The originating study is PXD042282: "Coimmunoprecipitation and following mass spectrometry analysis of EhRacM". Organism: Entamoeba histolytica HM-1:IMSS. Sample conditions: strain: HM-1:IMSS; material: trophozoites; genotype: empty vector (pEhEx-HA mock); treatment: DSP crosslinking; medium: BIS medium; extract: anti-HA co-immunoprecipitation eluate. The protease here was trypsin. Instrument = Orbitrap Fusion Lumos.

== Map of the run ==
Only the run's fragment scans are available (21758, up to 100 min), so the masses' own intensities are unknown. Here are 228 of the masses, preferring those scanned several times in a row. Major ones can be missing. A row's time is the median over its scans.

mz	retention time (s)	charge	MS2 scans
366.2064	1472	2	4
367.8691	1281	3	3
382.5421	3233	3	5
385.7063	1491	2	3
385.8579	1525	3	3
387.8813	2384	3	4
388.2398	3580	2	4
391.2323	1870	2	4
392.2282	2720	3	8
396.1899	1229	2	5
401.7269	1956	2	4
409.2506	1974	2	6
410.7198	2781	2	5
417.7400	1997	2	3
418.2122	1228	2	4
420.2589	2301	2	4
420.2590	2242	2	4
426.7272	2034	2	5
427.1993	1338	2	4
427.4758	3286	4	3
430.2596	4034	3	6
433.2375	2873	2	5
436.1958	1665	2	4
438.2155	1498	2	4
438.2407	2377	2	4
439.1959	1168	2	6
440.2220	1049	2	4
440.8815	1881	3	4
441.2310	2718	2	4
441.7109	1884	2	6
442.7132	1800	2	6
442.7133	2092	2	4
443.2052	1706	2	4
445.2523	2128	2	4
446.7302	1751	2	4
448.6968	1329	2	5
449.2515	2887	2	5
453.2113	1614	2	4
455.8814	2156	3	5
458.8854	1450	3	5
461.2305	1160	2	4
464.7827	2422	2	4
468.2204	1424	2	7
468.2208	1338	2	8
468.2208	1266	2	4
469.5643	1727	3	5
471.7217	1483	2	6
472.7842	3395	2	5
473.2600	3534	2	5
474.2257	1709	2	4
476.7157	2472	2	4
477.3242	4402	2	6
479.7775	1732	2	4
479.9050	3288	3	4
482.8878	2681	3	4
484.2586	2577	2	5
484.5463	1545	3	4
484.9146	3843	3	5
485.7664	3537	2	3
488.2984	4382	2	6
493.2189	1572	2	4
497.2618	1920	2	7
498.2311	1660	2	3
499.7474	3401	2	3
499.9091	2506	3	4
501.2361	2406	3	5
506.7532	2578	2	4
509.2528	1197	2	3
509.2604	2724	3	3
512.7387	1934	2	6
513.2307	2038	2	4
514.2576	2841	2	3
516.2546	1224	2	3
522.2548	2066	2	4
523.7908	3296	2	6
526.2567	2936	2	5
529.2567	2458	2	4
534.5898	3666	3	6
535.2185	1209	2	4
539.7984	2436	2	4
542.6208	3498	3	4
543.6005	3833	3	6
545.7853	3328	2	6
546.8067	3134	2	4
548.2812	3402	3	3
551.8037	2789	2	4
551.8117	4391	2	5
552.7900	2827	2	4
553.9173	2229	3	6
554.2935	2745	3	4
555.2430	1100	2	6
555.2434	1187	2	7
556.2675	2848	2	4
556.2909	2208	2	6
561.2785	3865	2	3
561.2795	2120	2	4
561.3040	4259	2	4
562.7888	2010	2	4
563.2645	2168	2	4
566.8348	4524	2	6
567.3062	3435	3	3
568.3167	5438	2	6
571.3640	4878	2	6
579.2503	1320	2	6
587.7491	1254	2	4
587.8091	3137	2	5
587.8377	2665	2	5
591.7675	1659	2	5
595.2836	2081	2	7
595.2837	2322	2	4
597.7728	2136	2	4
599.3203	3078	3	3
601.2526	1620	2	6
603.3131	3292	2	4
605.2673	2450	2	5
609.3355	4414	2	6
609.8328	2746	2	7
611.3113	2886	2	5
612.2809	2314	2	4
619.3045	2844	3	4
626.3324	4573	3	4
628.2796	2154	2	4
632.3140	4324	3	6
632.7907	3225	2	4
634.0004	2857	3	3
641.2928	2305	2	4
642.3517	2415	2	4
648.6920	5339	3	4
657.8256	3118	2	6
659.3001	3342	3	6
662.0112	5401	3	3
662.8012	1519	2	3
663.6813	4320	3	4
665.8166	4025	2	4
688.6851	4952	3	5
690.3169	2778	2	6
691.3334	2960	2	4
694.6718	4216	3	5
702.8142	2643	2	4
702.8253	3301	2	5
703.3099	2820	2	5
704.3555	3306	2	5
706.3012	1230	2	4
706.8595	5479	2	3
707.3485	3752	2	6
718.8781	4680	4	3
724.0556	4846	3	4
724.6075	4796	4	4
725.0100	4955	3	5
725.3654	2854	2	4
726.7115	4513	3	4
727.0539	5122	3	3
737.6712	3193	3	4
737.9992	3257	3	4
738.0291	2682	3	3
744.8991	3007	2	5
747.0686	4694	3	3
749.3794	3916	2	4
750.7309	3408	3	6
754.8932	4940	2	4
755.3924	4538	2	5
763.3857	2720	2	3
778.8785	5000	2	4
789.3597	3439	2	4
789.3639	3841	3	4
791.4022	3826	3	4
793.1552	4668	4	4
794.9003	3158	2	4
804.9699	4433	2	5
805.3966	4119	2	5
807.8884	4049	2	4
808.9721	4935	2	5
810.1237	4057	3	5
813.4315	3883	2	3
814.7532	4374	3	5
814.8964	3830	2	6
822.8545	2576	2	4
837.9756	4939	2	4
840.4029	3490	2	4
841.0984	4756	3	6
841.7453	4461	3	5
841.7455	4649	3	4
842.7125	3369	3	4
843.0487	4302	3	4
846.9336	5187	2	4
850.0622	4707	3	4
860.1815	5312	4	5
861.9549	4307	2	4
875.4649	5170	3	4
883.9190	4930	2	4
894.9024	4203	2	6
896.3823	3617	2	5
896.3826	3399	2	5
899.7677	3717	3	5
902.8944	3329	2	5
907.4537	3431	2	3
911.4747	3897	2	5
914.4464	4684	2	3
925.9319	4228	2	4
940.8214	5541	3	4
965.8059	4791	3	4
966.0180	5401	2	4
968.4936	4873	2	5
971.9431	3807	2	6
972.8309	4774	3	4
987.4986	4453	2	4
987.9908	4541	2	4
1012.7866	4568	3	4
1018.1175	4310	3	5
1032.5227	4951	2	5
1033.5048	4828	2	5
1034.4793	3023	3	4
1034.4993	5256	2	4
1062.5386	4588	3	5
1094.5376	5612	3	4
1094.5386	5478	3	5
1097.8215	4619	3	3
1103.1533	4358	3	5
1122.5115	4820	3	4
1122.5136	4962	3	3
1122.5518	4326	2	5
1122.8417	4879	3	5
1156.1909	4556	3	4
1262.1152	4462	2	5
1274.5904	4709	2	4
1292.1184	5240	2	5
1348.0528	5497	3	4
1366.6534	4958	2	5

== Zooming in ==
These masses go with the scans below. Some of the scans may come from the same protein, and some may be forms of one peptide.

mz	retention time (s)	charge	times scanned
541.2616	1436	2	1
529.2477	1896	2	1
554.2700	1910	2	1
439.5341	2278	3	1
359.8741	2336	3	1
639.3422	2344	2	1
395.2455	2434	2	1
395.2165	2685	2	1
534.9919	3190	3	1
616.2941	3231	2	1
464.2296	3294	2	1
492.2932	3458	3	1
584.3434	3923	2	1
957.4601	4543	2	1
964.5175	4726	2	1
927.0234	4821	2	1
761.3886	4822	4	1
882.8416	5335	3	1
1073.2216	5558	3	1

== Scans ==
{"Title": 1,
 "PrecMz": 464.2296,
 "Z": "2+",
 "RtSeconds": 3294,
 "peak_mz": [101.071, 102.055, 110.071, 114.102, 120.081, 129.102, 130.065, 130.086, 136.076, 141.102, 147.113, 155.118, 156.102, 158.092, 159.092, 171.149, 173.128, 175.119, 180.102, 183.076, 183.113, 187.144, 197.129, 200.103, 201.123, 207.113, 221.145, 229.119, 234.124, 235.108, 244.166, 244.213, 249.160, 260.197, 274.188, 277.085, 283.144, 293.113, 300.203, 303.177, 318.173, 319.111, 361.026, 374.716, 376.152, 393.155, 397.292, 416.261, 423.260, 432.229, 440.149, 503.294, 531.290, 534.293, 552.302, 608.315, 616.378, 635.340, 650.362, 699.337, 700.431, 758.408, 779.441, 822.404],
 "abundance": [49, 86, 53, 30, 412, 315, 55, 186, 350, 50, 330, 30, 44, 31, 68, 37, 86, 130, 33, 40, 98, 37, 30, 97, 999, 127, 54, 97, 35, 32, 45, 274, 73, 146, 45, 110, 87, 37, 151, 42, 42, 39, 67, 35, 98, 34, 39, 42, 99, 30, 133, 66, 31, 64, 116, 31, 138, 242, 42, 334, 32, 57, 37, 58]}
Ions assigned: 102.055 = immonium E | 129.102 = y1-H2O | 130.086 = y1-NH3 | 136.076 = immonium Y | 147.113 = y1 | 201.123 = a2 | 229.119 = b2 | 260.197 = y2 | 277.085 = M(+15.99)E internal | 293.113 = EY internal | 376.152 = b3 | 423.260 = y3 | 432.229 = precursor-CH4SO²⁺ | 440.149 = M(+15.99)EY internal | 534.293 = y4-H2O | 552.302 = y4 | 635.340 = y5-CH4SO | 699.337 = y5
Proposed peptide: DLM(+15.99)EYLK
Probability correct: 99%
Source protein: T-complex protein 1 subunit eta (EHI_083260, C4M759)

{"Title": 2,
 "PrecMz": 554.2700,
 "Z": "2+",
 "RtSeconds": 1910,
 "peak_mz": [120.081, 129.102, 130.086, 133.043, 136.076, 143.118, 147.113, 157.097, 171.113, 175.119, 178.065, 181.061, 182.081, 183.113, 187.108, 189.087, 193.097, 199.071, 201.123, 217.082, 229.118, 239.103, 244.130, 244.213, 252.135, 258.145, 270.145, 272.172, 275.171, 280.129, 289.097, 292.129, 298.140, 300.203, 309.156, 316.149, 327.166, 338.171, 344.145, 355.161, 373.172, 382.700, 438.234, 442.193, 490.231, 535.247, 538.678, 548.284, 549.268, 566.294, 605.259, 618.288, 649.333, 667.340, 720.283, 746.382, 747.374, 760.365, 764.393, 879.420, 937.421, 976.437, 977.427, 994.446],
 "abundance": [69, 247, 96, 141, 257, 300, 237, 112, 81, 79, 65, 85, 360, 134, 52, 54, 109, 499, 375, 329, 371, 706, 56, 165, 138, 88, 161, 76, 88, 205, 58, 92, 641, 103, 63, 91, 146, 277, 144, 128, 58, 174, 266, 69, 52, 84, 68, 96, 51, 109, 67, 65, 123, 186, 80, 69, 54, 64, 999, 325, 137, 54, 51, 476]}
Ions assigned: 129.102 = y1-H2O | 130.086 = y1-NH3 | 136.076 = immonium Y | 147.113 = y1 | 201.123 = a2 | 229.118 = b2 | 258.145 = y2-NH3 | 275.171 = y2 | 292.129 = QY internal | 309.156 = PTQ-H2O internal | 316.149 = a3 | 327.166 = PTQ internal | 344.145 = b3 | 382.700 = y6²⁺ | 438.234 = y3 | 442.193 = DPTQ internal | 490.231 = PTQY internal | 548.284 = y4-H2O | 549.268 = y4-NH3 | 566.294 = y4 | 618.288 = PTQYQ internal | 649.333 = y5-H2O | 667.340 = y5 | 746.382 = y6-H2O | 764.393 = y6 | 879.420 = y7 | 976.437 = y8-H2O | 977.427 = y8-NH3 | 994.446 = y8
Proposed peptide: IDDPTQYQK
Probability correct: 99%
Source protein: T-complex protein 1 subunit eta (EHI_083260, C4M759)

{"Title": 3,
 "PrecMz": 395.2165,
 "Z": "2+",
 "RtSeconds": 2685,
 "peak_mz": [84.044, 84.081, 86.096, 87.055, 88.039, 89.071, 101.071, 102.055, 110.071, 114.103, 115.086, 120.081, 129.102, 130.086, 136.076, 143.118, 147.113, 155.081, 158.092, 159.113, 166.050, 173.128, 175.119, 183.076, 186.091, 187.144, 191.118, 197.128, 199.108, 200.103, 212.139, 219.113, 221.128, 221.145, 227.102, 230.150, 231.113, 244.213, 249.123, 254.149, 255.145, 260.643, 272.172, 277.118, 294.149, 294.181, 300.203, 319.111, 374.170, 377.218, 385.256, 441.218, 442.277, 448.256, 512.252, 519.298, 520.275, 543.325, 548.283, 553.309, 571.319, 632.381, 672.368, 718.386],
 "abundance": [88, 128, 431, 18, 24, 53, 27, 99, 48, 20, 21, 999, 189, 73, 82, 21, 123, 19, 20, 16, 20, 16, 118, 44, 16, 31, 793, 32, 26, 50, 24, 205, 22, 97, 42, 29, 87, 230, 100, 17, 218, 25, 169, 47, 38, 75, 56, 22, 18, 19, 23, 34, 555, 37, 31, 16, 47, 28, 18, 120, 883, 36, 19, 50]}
Ions assigned: 84.044 = immonium E-H2O | 86.096 = immonium L/I | 102.055 = immonium E | 120.081 = immonium F | 158.092 = y1-NH3 | 175.119 = y1 | 191.118 = a2 | 219.113 = b2 | 249.123 = FE-CO internal | 255.145 = y2-NH3 | 272.172 = y2 | 277.118 = FE internal | 385.256 = y3 | 442.277 = y4 | 553.309 = y5-H2O | 571.319 = y5 | 718.386 = y6
Proposed peptide: AFEGIPR
Probability correct: 99%
Source protein: T-complex protein 1 subunit eta (EHI_083260, C4M759)

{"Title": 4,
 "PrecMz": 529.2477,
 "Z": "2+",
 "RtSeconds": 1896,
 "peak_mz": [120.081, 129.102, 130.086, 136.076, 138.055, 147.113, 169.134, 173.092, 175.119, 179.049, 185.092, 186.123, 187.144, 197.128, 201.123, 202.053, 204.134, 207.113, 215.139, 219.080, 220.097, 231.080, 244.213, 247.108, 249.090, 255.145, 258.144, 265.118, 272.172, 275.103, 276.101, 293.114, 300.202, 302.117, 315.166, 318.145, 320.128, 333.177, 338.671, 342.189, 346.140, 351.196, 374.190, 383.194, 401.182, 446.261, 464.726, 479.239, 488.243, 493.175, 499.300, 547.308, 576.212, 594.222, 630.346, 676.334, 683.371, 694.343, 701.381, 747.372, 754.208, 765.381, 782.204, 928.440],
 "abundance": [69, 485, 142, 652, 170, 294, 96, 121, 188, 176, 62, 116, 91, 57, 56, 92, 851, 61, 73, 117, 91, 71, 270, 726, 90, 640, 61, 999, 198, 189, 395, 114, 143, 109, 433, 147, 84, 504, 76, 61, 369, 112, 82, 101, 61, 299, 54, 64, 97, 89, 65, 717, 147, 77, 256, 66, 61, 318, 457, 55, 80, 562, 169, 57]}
Ions assigned: 129.102 = y1-H2O | 130.086 = y1-NH3 | 136.076 = immonium Y | 147.113 = y1 | 186.123 = y2-H2O | 187.144 = TI-CO internal | 197.128 = TI-H2O internal | 204.134 = y2 | 215.139 = TI internal | 219.080 = AM(+15.99) internal | 231.080 = M(+15.99)T-H2O internal | 249.090 = M(+15.99)T internal | 265.118 = a2 | 275.103 = b2-H2O | 293.114 = b2 | 302.117 = AM(+15.99)T-H2O internal | 315.166 = y3-H2O | 320.128 = AM(+15.99)T internal | 333.177 = y3 | 338.671 = y6-H2O²⁺ | 346.140 = b3-H2O | 351.196 = y7-CH4SO²⁺ | 374.190 = y7-H2O²⁺ | 383.194 = y7²⁺ | 446.261 = y4 | 464.726 = y8²⁺ | 493.175 = b4-H2O | 547.308 = y5 | 594.222 = b5-H2O | 630.346 = y6-CH4SO | 676.334 = y6-H2O | 694.343 = y6 | 701.381 = y7-CH4SO | 747.372 = y7-H2O | 765.381 = y7 | 928.440 = y8
Proposed peptide: EYAM(+15.99)TIEGK
Probability correct: 99%
Source protein: T-complex protein 1 subunit eta (EHI_083260, C4M759)

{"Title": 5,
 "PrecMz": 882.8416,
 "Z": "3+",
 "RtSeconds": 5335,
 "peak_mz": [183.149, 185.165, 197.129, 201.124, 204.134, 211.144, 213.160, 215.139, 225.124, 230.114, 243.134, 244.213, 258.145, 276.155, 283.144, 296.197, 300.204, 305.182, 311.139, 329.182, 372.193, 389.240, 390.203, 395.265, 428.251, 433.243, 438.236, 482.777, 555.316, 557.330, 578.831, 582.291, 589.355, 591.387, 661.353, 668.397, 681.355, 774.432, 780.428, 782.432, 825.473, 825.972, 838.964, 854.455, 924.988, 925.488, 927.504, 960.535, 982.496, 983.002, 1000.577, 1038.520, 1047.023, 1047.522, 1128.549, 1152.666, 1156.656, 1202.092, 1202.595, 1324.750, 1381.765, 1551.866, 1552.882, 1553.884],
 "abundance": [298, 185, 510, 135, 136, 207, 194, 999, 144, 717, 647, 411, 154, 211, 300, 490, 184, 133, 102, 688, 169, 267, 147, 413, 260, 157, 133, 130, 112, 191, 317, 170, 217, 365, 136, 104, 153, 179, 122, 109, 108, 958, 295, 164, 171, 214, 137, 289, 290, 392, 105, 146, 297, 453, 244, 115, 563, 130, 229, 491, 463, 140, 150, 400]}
Ions assigned: 201.124 = y4-NH3²⁺ | 204.134 = y2 | 230.114 = b2 | 258.145 = GSI internal | 296.197 = VVP internal | 305.182 = y3 | 329.182 = b3 | 428.251 = b4 | 555.316 = PGSITV internal | 578.831 = y11²⁺ | 661.353 = y6 | 774.432 = y7 | 782.432 = b8 | 960.535 = y9 | 1152.666 = b12 | 1156.656 = y11 | 1324.750 = y13 | 1381.765 = y14 | 1551.866 = y16 | 1552.882 = y16 13C
Proposed peptide: TQVVPGSITVLGIGPAPVSVIDQITGK
Probability correct: 99%
Source protein: peptidyl-tRNA hydrolase (EHI_098230, C4LXA6)

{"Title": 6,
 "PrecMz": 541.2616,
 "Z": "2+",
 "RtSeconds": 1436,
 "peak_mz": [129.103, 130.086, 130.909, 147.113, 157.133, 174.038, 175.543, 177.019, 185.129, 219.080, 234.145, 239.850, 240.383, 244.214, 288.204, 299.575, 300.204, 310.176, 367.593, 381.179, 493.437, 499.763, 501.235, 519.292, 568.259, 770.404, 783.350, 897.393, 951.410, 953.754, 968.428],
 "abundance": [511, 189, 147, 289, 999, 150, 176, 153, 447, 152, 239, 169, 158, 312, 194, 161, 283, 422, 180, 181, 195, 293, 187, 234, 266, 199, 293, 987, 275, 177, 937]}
Ions assigned: 129.103 = y1-H2O | 130.086 = y1-NH3 | 147.113 = y1 | 157.133 = a2 | 185.129 = b2 | 310.176 = y2 | 568.259 = y4 | 783.350 = y6 | 897.393 = y7 | 951.410 = y8-NH3 | 968.428 = y8
Proposed peptide: IANTNEEYK
Probability correct: 99%
Source protein: peptidyl-tRNA hydrolase (EHI_098230, C4LXA6)

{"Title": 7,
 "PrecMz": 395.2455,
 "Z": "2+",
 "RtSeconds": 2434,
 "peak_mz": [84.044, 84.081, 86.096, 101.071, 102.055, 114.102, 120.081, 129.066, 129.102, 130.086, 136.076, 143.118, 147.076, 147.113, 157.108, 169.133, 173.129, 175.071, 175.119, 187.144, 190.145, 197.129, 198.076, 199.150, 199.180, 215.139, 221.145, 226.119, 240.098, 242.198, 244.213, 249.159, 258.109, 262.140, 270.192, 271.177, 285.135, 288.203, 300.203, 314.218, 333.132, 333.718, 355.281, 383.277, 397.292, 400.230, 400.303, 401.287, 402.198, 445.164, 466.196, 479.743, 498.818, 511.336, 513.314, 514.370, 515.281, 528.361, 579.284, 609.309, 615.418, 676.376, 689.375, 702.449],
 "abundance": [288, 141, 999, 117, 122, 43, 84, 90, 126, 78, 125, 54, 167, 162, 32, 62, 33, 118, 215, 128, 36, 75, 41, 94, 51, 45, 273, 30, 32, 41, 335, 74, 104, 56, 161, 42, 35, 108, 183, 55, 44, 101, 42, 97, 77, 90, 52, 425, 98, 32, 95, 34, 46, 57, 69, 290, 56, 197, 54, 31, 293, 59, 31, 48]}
Ions assigned: 86.096 = immonium L/I | 147.076 = a2 | 157.108 = y1-H2O | 175.071 = b2 | 175.119 = y1 | 258.109 = b3-H2O | 270.192 = y2-H2O | 271.177 = y2-NH3 | 288.203 = y2 | 383.277 = y3-H2O | 401.287 = y3 | 514.370 = y4 | 615.418 = y5 | 702.449 = y6
Proposed peptide: SSTIILR
Probability correct: 70%
Runners-up: SSTLLLR (30%)
These differ only by I and L, which have the same mass.
Source protein: T-complex protein 1 subunit eta (EHI_083260, C4M759)

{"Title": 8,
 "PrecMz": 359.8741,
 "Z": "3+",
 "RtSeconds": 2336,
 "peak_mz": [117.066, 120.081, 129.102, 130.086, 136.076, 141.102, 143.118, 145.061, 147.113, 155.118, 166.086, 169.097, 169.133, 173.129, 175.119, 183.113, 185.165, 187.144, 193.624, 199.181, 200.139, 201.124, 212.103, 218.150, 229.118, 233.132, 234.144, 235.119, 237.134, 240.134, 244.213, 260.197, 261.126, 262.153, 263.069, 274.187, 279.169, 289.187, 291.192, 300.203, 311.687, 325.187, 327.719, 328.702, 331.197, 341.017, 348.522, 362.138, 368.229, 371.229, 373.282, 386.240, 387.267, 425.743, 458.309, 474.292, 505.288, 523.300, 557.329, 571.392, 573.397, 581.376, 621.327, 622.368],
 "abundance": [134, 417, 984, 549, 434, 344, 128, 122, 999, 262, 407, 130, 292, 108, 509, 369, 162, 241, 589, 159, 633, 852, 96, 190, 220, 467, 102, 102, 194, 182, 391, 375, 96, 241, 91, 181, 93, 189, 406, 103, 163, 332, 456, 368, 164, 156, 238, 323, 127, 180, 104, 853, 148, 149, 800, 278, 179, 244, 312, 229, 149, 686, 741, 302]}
Ions assigned: 129.102 = y1-H2O | 130.086 = y1-NH3 | 147.113 = y1 | 193.624 = y4²⁺ | 200.139 = a2 | 201.124 = y2-NH3 | 218.150 = y2 | 240.134 = PAA internal | 262.153 = y5²⁺ | 289.187 = y3 | 311.687 = y6²⁺ | 368.229 = y7²⁺ | 386.240 = y4 | 425.743 = y8²⁺ | 523.300 = y5 | 622.368 = y6
Proposed peptide: NLDIVHPAAK
Probability correct: 99%
Source protein: T-complex protein 1 subunit eta (EHI_083260, C4M759)

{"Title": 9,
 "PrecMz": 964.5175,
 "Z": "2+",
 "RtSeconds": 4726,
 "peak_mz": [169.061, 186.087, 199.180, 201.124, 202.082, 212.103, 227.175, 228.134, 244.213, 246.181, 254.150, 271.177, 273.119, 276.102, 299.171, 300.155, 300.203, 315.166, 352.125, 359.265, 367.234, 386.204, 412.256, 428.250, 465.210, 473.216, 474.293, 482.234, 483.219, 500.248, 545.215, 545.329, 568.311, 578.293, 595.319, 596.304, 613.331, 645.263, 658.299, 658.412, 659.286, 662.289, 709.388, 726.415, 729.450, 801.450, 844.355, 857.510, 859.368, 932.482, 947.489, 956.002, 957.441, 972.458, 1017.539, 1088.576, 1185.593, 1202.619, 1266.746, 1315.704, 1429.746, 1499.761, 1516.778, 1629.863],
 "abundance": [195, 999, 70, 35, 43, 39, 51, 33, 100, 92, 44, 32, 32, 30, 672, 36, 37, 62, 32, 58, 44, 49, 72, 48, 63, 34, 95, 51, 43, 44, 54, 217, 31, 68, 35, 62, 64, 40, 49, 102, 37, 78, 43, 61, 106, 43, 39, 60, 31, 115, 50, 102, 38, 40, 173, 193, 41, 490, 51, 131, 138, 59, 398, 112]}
Ions assigned: 169.061 = b2-NH3 | 186.087 = b2 | 199.180 = II-CO internal | 201.124 = IS internal | 202.082 = SN internal | 227.175 = II internal | 228.134 = NI internal | 246.181 = y2 | 271.177 = a3 | 299.171 = b3 | 300.155 = IAD internal | 315.166 = ISN internal | 359.265 = y3 | 412.256 = b4 | 428.250 = IISN internal | 473.216 = C(+57.02)QAI internal | 474.293 = y4 | 545.329 = y5 | 595.319 = b6-H2O | 596.304 = b6-NH3 | 613.331 = b6 | 658.412 = y6 | 709.388 = b7-NH3 | 726.415 = b7 | 729.450 = y7 | 857.510 = y8 | 956.002 = precursor-NH3²⁺ | 1017.539 = y9 | 1088.576 = y10 | 1185.593 = y11-NH3 | 1202.619 = y11 | 1315.704 = y12 | 1429.746 = y13 | 1499.761 = y14-NH3 | 1516.778 = y14 | 1629.863 = y15
Proposed peptide: GQIISNINAC(+57.02)QAIADIVK
Probability correct: 99%
Source protein: T-complex protein 1 subunit eta (EHI_083260, C4M759)

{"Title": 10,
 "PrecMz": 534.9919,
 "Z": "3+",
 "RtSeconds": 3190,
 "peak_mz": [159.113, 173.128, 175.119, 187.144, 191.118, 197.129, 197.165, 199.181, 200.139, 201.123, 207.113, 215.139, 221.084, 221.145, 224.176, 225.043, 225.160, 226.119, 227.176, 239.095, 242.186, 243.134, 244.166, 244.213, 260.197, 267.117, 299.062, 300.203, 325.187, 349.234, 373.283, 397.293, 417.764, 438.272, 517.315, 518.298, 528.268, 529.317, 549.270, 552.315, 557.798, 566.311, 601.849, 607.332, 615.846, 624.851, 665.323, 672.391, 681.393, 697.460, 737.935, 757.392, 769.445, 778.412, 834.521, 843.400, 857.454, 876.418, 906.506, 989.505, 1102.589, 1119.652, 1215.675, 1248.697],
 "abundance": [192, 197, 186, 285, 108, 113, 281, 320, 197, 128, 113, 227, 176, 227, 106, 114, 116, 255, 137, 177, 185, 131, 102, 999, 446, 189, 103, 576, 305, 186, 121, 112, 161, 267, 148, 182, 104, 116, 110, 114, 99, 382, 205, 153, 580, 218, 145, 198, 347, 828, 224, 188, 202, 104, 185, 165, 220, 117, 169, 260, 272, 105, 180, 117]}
Ions assigned: 187.144 = y3²⁺ | 224.176 = b2-H2O | 225.160 = b2-NH3 | 242.186 = b2 | 260.197 = y2 | 325.187 = PQV internal | 349.234 = y6²⁺ | 373.283 = y3 | 417.764 = y7²⁺ | 438.272 = PQVI internal | 529.317 = precursor-NH3³⁺ | 557.798 = b10-NH3²⁺ | 566.311 = b10²⁺ | 607.332 = b11-NH3²⁺ | 615.846 = b11²⁺ | 624.851 = y11²⁺ | 672.391 = b12²⁺ | 681.393 = y12²⁺ | 697.460 = y6 | 737.935 = y13²⁺ | 769.445 = b7 | 834.521 = y7 | 906.506 = b8 | 1119.652 = y10 | 1248.697 = y11
Proposed peptide: KLIEDGIHPQVIIK
Probability correct: 99%
Source protein: T-complex protein 1 subunit eta (EHI_083260, C4M759)

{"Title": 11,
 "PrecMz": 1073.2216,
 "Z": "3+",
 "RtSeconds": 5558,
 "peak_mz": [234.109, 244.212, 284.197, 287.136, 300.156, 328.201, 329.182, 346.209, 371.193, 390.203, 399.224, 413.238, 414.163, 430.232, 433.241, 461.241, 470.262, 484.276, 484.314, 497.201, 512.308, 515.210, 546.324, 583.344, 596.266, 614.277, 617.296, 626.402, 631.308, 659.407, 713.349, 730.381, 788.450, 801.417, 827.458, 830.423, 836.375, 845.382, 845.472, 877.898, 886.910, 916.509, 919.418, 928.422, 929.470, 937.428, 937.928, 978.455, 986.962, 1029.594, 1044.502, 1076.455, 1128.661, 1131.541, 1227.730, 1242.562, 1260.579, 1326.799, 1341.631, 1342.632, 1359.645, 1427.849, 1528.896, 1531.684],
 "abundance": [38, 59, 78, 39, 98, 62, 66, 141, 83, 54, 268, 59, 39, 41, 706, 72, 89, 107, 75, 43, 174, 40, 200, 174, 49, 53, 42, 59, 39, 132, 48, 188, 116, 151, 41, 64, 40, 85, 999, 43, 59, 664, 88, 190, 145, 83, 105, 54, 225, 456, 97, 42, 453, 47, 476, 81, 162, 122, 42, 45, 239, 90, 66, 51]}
Ions assigned: 284.197 = b3 | 287.136 = SQA internal | 300.156 = DIA internal | 329.182 = y3-NH3 | 346.209 = y3 | 371.193 = LAGE internal | 399.224 = b4 | 413.238 = GELL internal | 433.241 = y4 | 484.314 = a5 | 512.308 = b5 | 546.324 = y5 | 583.344 = b6 | 659.407 = y6 | 730.381 = b7 | 788.450 = y7 | 801.417 = b8 | 827.458 = y8-H2O | 845.472 = y8 | 916.509 = y9 | 929.470 = b9 | 1029.594 = y10 | 1044.502 = b10 | 1128.661 = y11 | 1131.541 = b11 | 1227.730 = y12 | 1242.562 = b12-H2O | 1260.579 = b12 | 1326.799 = y13 | 1341.631 = b13-H2O | 1342.632 = b13-H2O 13C | 1359.645 = b13 | 1427.849 = y14 | 1528.896 = y15 | 1531.684 = b15
Proposed peptide: ALVDIAM(+15.99)AQDSEVGDGTTTVVVLAGELLSQAK
Probability correct: 99%
Source protein: T-complex protein 1 subunit eta (EHI_083260, C4M759)

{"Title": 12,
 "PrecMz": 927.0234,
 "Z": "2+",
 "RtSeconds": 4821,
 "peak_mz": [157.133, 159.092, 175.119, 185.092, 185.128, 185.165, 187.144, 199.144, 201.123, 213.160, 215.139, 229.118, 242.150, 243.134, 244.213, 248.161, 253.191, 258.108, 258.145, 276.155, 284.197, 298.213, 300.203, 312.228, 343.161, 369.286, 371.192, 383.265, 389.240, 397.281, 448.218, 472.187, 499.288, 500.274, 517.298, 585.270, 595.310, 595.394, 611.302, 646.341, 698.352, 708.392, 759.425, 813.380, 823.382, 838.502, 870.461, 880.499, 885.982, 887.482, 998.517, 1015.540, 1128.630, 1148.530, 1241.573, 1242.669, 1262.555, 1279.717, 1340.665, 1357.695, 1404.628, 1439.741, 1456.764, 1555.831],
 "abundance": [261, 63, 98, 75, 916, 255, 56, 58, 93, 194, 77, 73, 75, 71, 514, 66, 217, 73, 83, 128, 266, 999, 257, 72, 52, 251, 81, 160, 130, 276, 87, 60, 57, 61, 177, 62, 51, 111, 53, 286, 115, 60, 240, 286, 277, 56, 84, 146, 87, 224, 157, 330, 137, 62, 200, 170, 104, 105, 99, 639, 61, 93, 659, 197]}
Ions assigned: 157.133 = a2 | 185.128 = b2 | 185.165 = LV-CO internal | 199.144 = VV internal | 213.160 = LV internal | 215.139 = LE-CO internal | 242.150 = LQ internal | 243.134 = LE internal | 258.108 = EQ internal | 258.145 = y2-H2O | 276.155 = y2 | 284.197 = ALV internal | 298.213 = b3 | 312.228 = LVV internal | 343.161 = DNL internal | 369.286 = a4 | 371.192 = QLE internal | 383.265 = ALVV internal | 389.240 = y3 | 397.281 = b4 | 499.288 = y4-H2O | 500.274 = y4-NH3 | 517.298 = y4 | 646.341 = y5 | 708.392 = b7-NH3 | 759.425 = y6 | 838.502 = b8 | 870.461 = y7-NH3 | 887.482 = y7 | 998.517 = y8-NH3 | 1015.540 = y8 | 1128.630 = y9 | 1242.669 = y10 | 1340.665 = y11-NH3 | 1357.695 = y11 | 1439.741 = y12-NH3 | 1456.764 = y12 | 1555.831 = y13
Proposed peptide: IALVVDNLQQLEQLEK
Probability correct: 99%
Source protein: peptidyl-tRNA hydrolase (EHI_098230, C4LXA6)

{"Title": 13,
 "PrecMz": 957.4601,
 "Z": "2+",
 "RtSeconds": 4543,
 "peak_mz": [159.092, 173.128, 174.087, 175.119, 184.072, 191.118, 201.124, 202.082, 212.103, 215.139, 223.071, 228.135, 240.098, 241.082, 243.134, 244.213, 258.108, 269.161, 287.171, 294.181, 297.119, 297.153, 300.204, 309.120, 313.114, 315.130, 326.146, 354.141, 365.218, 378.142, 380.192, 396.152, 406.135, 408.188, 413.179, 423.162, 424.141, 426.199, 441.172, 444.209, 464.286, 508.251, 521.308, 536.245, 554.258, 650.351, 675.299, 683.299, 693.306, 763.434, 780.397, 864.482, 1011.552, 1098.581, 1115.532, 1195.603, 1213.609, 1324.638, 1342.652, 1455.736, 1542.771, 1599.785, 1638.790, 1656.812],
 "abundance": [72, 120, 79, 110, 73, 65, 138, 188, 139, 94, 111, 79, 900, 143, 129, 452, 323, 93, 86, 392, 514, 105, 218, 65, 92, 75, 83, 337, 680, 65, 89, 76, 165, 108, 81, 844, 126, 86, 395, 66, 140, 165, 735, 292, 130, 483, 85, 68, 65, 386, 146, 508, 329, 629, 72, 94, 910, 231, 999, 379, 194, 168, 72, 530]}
Ions assigned: 173.128 = SL-CO internal | 184.072 = GGS-H2O internal | 201.124 = SL internal | 202.082 = GGS internal | 215.139 = TL internal | 228.135 = GVA internal | 240.098 = b2-H2O | 241.082 = b2-NH3 | 243.134 = LE internal | 258.108 = b2 | 294.181 = y2 | 297.119 = b3-H2O | 315.130 = b3 | 354.141 = b4-H2O | 365.218 = y3 | 441.172 = b5-H2O | 464.286 = y4 | 521.308 = y5 | 554.258 = b6-H2O | 650.351 = y6 | 683.299 = b7-H2O | 763.434 = y7 | 864.482 = y8 | 1011.552 = y9 | 1098.581 = y10 | 1195.603 = y11-H2O | 1213.609 = y11 | 1324.638 = y12-H2O | 1342.652 = y12 | 1455.736 = y13 | 1542.771 = y14 | 1599.785 = y15 | 1638.790 = y16-H2O | 1656.812 = y16
Proposed peptide: EQGGSLEDSFTLEGVAFK
Probability correct: 99%
Source protein: T-complex protein 1 subunit eta (EHI_083260, C4M759)

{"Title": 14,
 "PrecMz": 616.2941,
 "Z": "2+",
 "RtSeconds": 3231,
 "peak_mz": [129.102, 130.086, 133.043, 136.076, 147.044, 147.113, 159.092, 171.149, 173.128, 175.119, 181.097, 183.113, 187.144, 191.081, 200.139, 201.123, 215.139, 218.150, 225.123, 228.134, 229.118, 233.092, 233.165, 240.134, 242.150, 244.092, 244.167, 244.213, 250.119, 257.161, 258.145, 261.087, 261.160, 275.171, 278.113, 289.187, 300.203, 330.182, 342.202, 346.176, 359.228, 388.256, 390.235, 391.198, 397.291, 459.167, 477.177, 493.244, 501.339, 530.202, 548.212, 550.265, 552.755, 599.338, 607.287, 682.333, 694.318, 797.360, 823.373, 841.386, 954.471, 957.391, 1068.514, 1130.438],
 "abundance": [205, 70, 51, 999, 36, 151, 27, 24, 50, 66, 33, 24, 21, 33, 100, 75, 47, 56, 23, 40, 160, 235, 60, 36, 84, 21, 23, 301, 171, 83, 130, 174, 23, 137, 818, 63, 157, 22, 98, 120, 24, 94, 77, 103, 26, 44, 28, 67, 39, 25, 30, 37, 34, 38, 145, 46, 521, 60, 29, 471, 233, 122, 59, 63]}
Ions assigned: 129.102 = y1-H2O | 130.086 = y1-NH3 | 133.043 = immonium C(cam) | 136.076 = immonium Y | 147.113 = y1 | 200.139 = y2-H2O | 201.123 = y2-NH3 | 218.150 = y2 | 228.134 = NL internal | 233.165 = LF-CO internal | 250.119 = a2 | 261.087 = b2-NH3 | 261.160 = LF internal | 278.113 = b2 | 289.187 = y3 | 390.235 = y4 | 391.198 = b3 | 550.265 = y5 | 607.287 = y6 | 694.318 = y7 | 823.373 = y8-H2O | 841.386 = y8 | 954.471 = y9 | 1068.514 = y10
Proposed peptide: YNLFSGC(+57.02)TAAK
Probability correct: 99%
Source protein: T-complex protein 1 subunit eta (EHI_083260, C4M759)

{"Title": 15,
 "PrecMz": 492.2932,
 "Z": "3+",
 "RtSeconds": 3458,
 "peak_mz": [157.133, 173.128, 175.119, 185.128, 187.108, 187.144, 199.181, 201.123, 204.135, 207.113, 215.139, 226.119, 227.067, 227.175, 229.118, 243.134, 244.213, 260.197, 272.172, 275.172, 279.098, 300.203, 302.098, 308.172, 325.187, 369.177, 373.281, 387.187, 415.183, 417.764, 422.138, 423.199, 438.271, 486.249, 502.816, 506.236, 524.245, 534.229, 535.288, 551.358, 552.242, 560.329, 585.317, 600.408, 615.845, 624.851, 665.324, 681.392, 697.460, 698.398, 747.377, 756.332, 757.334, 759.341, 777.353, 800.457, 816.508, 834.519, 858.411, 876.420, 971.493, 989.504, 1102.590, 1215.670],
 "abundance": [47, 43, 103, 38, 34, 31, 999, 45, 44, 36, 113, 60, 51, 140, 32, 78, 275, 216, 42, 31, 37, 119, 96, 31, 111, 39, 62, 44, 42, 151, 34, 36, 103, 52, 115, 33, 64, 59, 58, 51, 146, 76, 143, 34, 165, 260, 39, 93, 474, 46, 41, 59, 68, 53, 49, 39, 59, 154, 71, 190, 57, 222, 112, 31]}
Compared with scan 10, the neutral mass is about 128.10 Da lighter. Recurring here: scan 10's y2, y3, y3²⁺, y6, y7, y7²⁺, y11²⁺ and y12²⁺.
Ions assigned: 187.144 = y3²⁺ | 199.181 = a2 | 215.139 = IE-CO internal | 226.119 = PQ internal | 227.175 = b2 | 243.134 = IE internal | 260.197 = y2 | 302.098 = EDG internal | 308.172 = GIH internal | 325.187 = PQV internal | 373.281 = y3 | 415.183 = IEDG internal | 417.764 = y7²⁺ | 423.199 = DGIH internal | 438.271 = PQVI internal | 502.816 = y9²⁺ | 551.358 = PQVII internal | 560.329 = y10²⁺ | 600.408 = y5 | 615.845 = y11-H2O²⁺ | 624.851 = y11²⁺ | 681.392 = y12²⁺ | 697.460 = y6 | 834.519 = y7 | 1102.590 = b10 | 1215.670 = b11
Proposed peptide: LIEDGIHPQVIIK
Probability correct: 99%
Source protein: T-complex protein 1 subunit eta (EHI_083260, C4M759)

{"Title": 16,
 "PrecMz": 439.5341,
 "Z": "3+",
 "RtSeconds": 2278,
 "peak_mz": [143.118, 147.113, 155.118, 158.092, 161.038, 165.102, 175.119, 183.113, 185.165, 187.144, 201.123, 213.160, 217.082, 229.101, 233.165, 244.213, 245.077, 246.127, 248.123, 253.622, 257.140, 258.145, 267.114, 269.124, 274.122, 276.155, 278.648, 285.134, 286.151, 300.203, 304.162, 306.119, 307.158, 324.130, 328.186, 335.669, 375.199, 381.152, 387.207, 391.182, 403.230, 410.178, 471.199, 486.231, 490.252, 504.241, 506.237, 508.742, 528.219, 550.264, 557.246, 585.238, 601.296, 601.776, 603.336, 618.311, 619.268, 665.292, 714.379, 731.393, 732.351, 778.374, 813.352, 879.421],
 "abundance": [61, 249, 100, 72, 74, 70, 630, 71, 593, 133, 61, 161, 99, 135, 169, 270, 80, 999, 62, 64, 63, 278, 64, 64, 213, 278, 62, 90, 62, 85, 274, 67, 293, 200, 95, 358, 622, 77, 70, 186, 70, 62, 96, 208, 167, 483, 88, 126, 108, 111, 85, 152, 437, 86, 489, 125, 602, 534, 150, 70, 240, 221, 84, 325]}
Ions assigned: 158.092 = y1-NH3 | 175.119 = y1 | 286.151 = y2-H2O | 304.162 = y2 | 306.119 = GEH-H2O internal | 324.130 = GEH internal | 375.199 = y3 | 381.152 = GGEH internal | 471.199 = GEHF internal | 486.231 = y4-H2O | 504.241 = y4 | 508.742 = y8²⁺ | 557.246 = a6 | 585.238 = b6 | 601.776 = y10²⁺ | 619.268 = y5 | 732.351 = y6 | 813.352 = b8 | 879.421 = y7
Proposed peptide: GGGEHFIDEAER
Probability correct: 99%
Source protein: T-complex protein 1 subunit eta (EHI_083260, C4M759)
Looks chimeric with: VLDM(+15.99)LDR (2+, m/z 439.23): 213.160 = b2 | 328.186 = b3 | 403.230 = y3 | 550.264 = y4 | 665.292 = y5 | 778.374 = y6

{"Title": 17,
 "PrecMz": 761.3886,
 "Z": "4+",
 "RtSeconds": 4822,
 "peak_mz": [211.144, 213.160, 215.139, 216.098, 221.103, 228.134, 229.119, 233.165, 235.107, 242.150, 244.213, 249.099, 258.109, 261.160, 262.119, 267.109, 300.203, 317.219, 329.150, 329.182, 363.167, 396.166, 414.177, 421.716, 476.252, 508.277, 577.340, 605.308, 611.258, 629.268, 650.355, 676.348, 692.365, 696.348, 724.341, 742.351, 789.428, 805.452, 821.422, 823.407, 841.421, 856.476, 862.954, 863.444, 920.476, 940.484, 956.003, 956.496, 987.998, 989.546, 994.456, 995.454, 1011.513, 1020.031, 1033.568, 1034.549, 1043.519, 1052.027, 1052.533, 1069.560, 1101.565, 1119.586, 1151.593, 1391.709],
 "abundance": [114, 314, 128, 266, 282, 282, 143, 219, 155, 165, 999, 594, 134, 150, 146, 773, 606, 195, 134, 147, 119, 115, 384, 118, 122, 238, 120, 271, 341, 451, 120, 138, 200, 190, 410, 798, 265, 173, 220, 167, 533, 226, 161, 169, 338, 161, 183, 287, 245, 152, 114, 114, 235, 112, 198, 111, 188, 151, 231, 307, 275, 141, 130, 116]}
Ions assigned: 213.160 = IV internal | 216.098 = TN internal | 228.134 = NI internal | 229.119 = LD internal | 249.099 = b2-H2O | 267.109 = b2 | 317.219 = y3 | 329.182 = TNI internal | 363.167 = b6-NH3²⁺ | 396.166 = b3-H2O | 414.177 = b3 | 476.252 = FTNI internal | 508.277 = y9-H2O²⁺ | 577.340 = y5 | 611.258 = b5-H2O | 629.268 = b5 | 692.365 = y6 | 724.341 = b6-H2O | 742.351 = b6 | 805.452 = y7 | 823.407 = b7-H2O | 841.421 = b7 | 856.476 = y8-CH4SO | 920.476 = y8 | 940.484 = b8 | 956.003 = y17-CH4SO²⁺ | 987.998 = y17²⁺ | 1020.031 = y18-CH4SO²⁺ | 1033.568 = y9 | 1043.519 = y18-NH3²⁺ | 1052.027 = y18²⁺ | 1052.533 = y18²⁺ 13C | 1069.560 = y19-CH4SO²⁺ | 1101.565 = y19²⁺ | 1391.709 = y12
Proposed peptide: EHFTNIVVQSVM(+15.99)HLDDKLDIDM(+15.99)IGIK
Probability correct: 99%
Source protein: T-complex protein 1 subunit eta (EHI_083260, C4M759)

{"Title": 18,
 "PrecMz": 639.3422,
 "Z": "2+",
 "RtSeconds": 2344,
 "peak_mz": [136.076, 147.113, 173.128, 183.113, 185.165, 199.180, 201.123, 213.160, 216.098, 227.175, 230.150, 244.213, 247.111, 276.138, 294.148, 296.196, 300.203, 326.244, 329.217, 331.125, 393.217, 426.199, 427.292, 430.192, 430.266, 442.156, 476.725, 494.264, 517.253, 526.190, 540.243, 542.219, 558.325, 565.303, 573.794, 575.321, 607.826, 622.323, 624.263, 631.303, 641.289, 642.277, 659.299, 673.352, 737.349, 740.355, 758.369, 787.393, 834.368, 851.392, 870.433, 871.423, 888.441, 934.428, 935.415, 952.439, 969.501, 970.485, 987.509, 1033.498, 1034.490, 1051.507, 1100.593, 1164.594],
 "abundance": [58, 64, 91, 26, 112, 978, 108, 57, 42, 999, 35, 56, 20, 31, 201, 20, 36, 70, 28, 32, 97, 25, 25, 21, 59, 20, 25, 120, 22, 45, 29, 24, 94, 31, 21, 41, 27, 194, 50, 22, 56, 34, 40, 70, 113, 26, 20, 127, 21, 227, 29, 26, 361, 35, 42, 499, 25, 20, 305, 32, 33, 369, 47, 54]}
Ions assigned: 147.113 = y1 | 173.128 = VT-CO internal | 183.113 = VT-H2O internal | 185.165 = LV-CO internal | 199.180 = a2 | 201.123 = VT internal | 213.160 = LV internal | 216.098 = TN internal | 227.175 = b2 | 230.150 = y2-CH4SO | 247.111 = VM(+15.99) internal | 276.138 = y2-H2O | 294.148 = y2 | 326.244 = b3 | 329.217 = y3-CH4SO | 331.125 = TND internal | 393.217 = y3 | 426.199 = y8²⁺ | 427.292 = b4 | 430.192 = VTND internal | 430.266 = y4-CH4SO | 476.725 = y9²⁺ | 494.264 = y4 | 517.253 = y10-H2O²⁺ | 558.325 = y6-CH4SO | 565.303 = y5 | 573.794 = y11-H2O²⁺ | 622.323 = y6 | 673.352 = y7-CH4SO | 737.349 = y7 | 787.393 = y8-CH4SO | 834.368 = y8-NH3 | 851.392 = y8 | 888.441 = y9-CH4SO | 934.428 = y9-H2O | 935.415 = y9-NH3 | 952.439 = y9 | 987.509 = y10-CH4SO | 1033.498 = y10-H2O | 1034.490 = y10-NH3 | 1051.507 = y10 | 1100.593 = y11-CH4SO | 1164.594 = y11
Proposed peptide: ILVTNDGATVM(+15.99)K
Probability correct: 99%
Source protein: T-complex protein 1 subunit eta (EHI_083260, C4M759)

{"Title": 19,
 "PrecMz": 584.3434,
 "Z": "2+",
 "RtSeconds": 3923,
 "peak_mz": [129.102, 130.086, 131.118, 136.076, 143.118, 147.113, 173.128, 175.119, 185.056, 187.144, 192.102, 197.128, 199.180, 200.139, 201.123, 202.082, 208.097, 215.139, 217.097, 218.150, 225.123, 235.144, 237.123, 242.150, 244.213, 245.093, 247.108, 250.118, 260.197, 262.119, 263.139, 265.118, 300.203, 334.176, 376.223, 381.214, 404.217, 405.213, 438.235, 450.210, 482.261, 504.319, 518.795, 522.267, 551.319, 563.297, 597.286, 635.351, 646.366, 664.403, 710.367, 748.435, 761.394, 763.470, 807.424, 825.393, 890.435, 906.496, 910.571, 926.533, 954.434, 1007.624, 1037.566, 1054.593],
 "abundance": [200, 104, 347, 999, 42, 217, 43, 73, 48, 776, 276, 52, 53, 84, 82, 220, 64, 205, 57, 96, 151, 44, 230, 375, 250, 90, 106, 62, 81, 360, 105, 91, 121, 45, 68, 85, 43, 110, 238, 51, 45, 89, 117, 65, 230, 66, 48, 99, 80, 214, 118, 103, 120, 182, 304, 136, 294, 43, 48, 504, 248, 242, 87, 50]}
Ions assigned: 129.102 = y1-H2O | 130.086 = y1-NH3 | 136.076 = immonium Y | 147.113 = y1 | 200.139 = y2-H2O | 201.123 = y2-NH3 | 218.150 = y2 | 225.123 = b2-NH3 | 242.150 = b2 | 334.176 = LGY internal | 376.223 = YVI internal | 381.214 = y3 | 405.213 = b3 | 438.235 = y4 | 551.319 = y5 | 664.403 = y6 | 763.470 = y7 | 926.533 = y8 | 1037.566 = y9-NH3 | 1054.593 = y9
Proposed peptide: IQYVILGYAK
Probability correct: 99%
Source protein: T-complex protein 1 subunit eta (EHI_083260, C4M759)
Looks chimeric with: TLEDFLM(+15.99)QR (2+, m/z 584.79): 175.119 = y1 | 215.139 = b2 | 450.210 = y3 | 563.297 = y4 | 710.367 = y5 | 825.393 = y6 | 954.434 = y7

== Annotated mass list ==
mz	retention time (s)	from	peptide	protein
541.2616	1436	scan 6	IANTNEEYK	peptidyl-tRNA hydrolase (C4LXA6)
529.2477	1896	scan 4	EYAM(+15.99)TIEGK	T-complex protein 1 subunit eta (C4M759)
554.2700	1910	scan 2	IDDPTQYQK	T-complex protein 1 subunit eta (C4M759)
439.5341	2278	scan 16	GGGEHFIDEAER	T-complex protein 1 subunit eta (C4M759)
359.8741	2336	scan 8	NLDIVHPAAK	T-complex protein 1 subunit eta (C4M759)
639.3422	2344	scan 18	ILVTNDGATVM(+15.99)K	T-complex protein 1 subunit eta (C4M759)
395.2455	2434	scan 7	SSTIILR (I or L uncertain)	T-complex protein 1 subunit eta (C4M759)
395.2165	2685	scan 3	AFEGIPR	T-complex protein 1 subunit eta (C4M759)
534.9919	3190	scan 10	KLIEDGIHPQVIIK	T-complex protein 1 subunit eta (C4M759)
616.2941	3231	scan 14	YNLFSGC(+57.02)TAAK	T-complex protein 1 subunit eta (C4M759)
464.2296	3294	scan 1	DLM(+15.99)EYLK	T-complex protein 1 subunit eta (C4M759)
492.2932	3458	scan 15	LIEDGIHPQVIIK	T-complex protein 1 subunit eta (C4M759)
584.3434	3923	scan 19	IQYVILGYAK	T-complex protein 1 subunit eta (C4M759)
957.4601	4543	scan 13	EQGGSLEDSFTLEGVAFK	T-complex protein 1 subunit eta (C4M759)
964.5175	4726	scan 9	GQIISNINAC(+57.02)QAIADIVK	T-complex protein 1 subunit eta (C4M759)
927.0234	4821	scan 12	IALVVDNLQQLEQLEK	peptidyl-tRNA hydrolase (C4LXA6)
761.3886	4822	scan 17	EHFTNIVVQSVM(+15.99)HLDDKLDIDM(+15.99)IGIK	T-complex protein 1 subunit eta (C4M759)
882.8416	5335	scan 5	TQVVPGSITVLGIGPAPVSVIDQITGK	peptidyl-tRNA hydrolase (C4LXA6)
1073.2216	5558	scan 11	ALVDIAM(+15.99)AQDSEVGDGTTTVVVLAGELLSQAK	T-complex protein 1 subunit eta (C4M759)

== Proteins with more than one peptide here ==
- Scans 1, 2, 3, 4, 7, 8, 9, 10, 11, 13, 14, 15, 16, 17, 18 and 19: 16 peptides of T-complex protein 1 subunit eta (EHI_083260, C4M759). These scans cover residues 23-40, 58-125, 149-155, 172-197, 199-216, 256-264, 343-372 and 407-432 of its 513 residues.
- Scans 5, 6 and 12: 3 peptides of peptidyl-tRNA hydrolase (EHI_098230, C4LXA6). These scans cover residues 39-47, 97-112 and 130-156 of its 160 residues.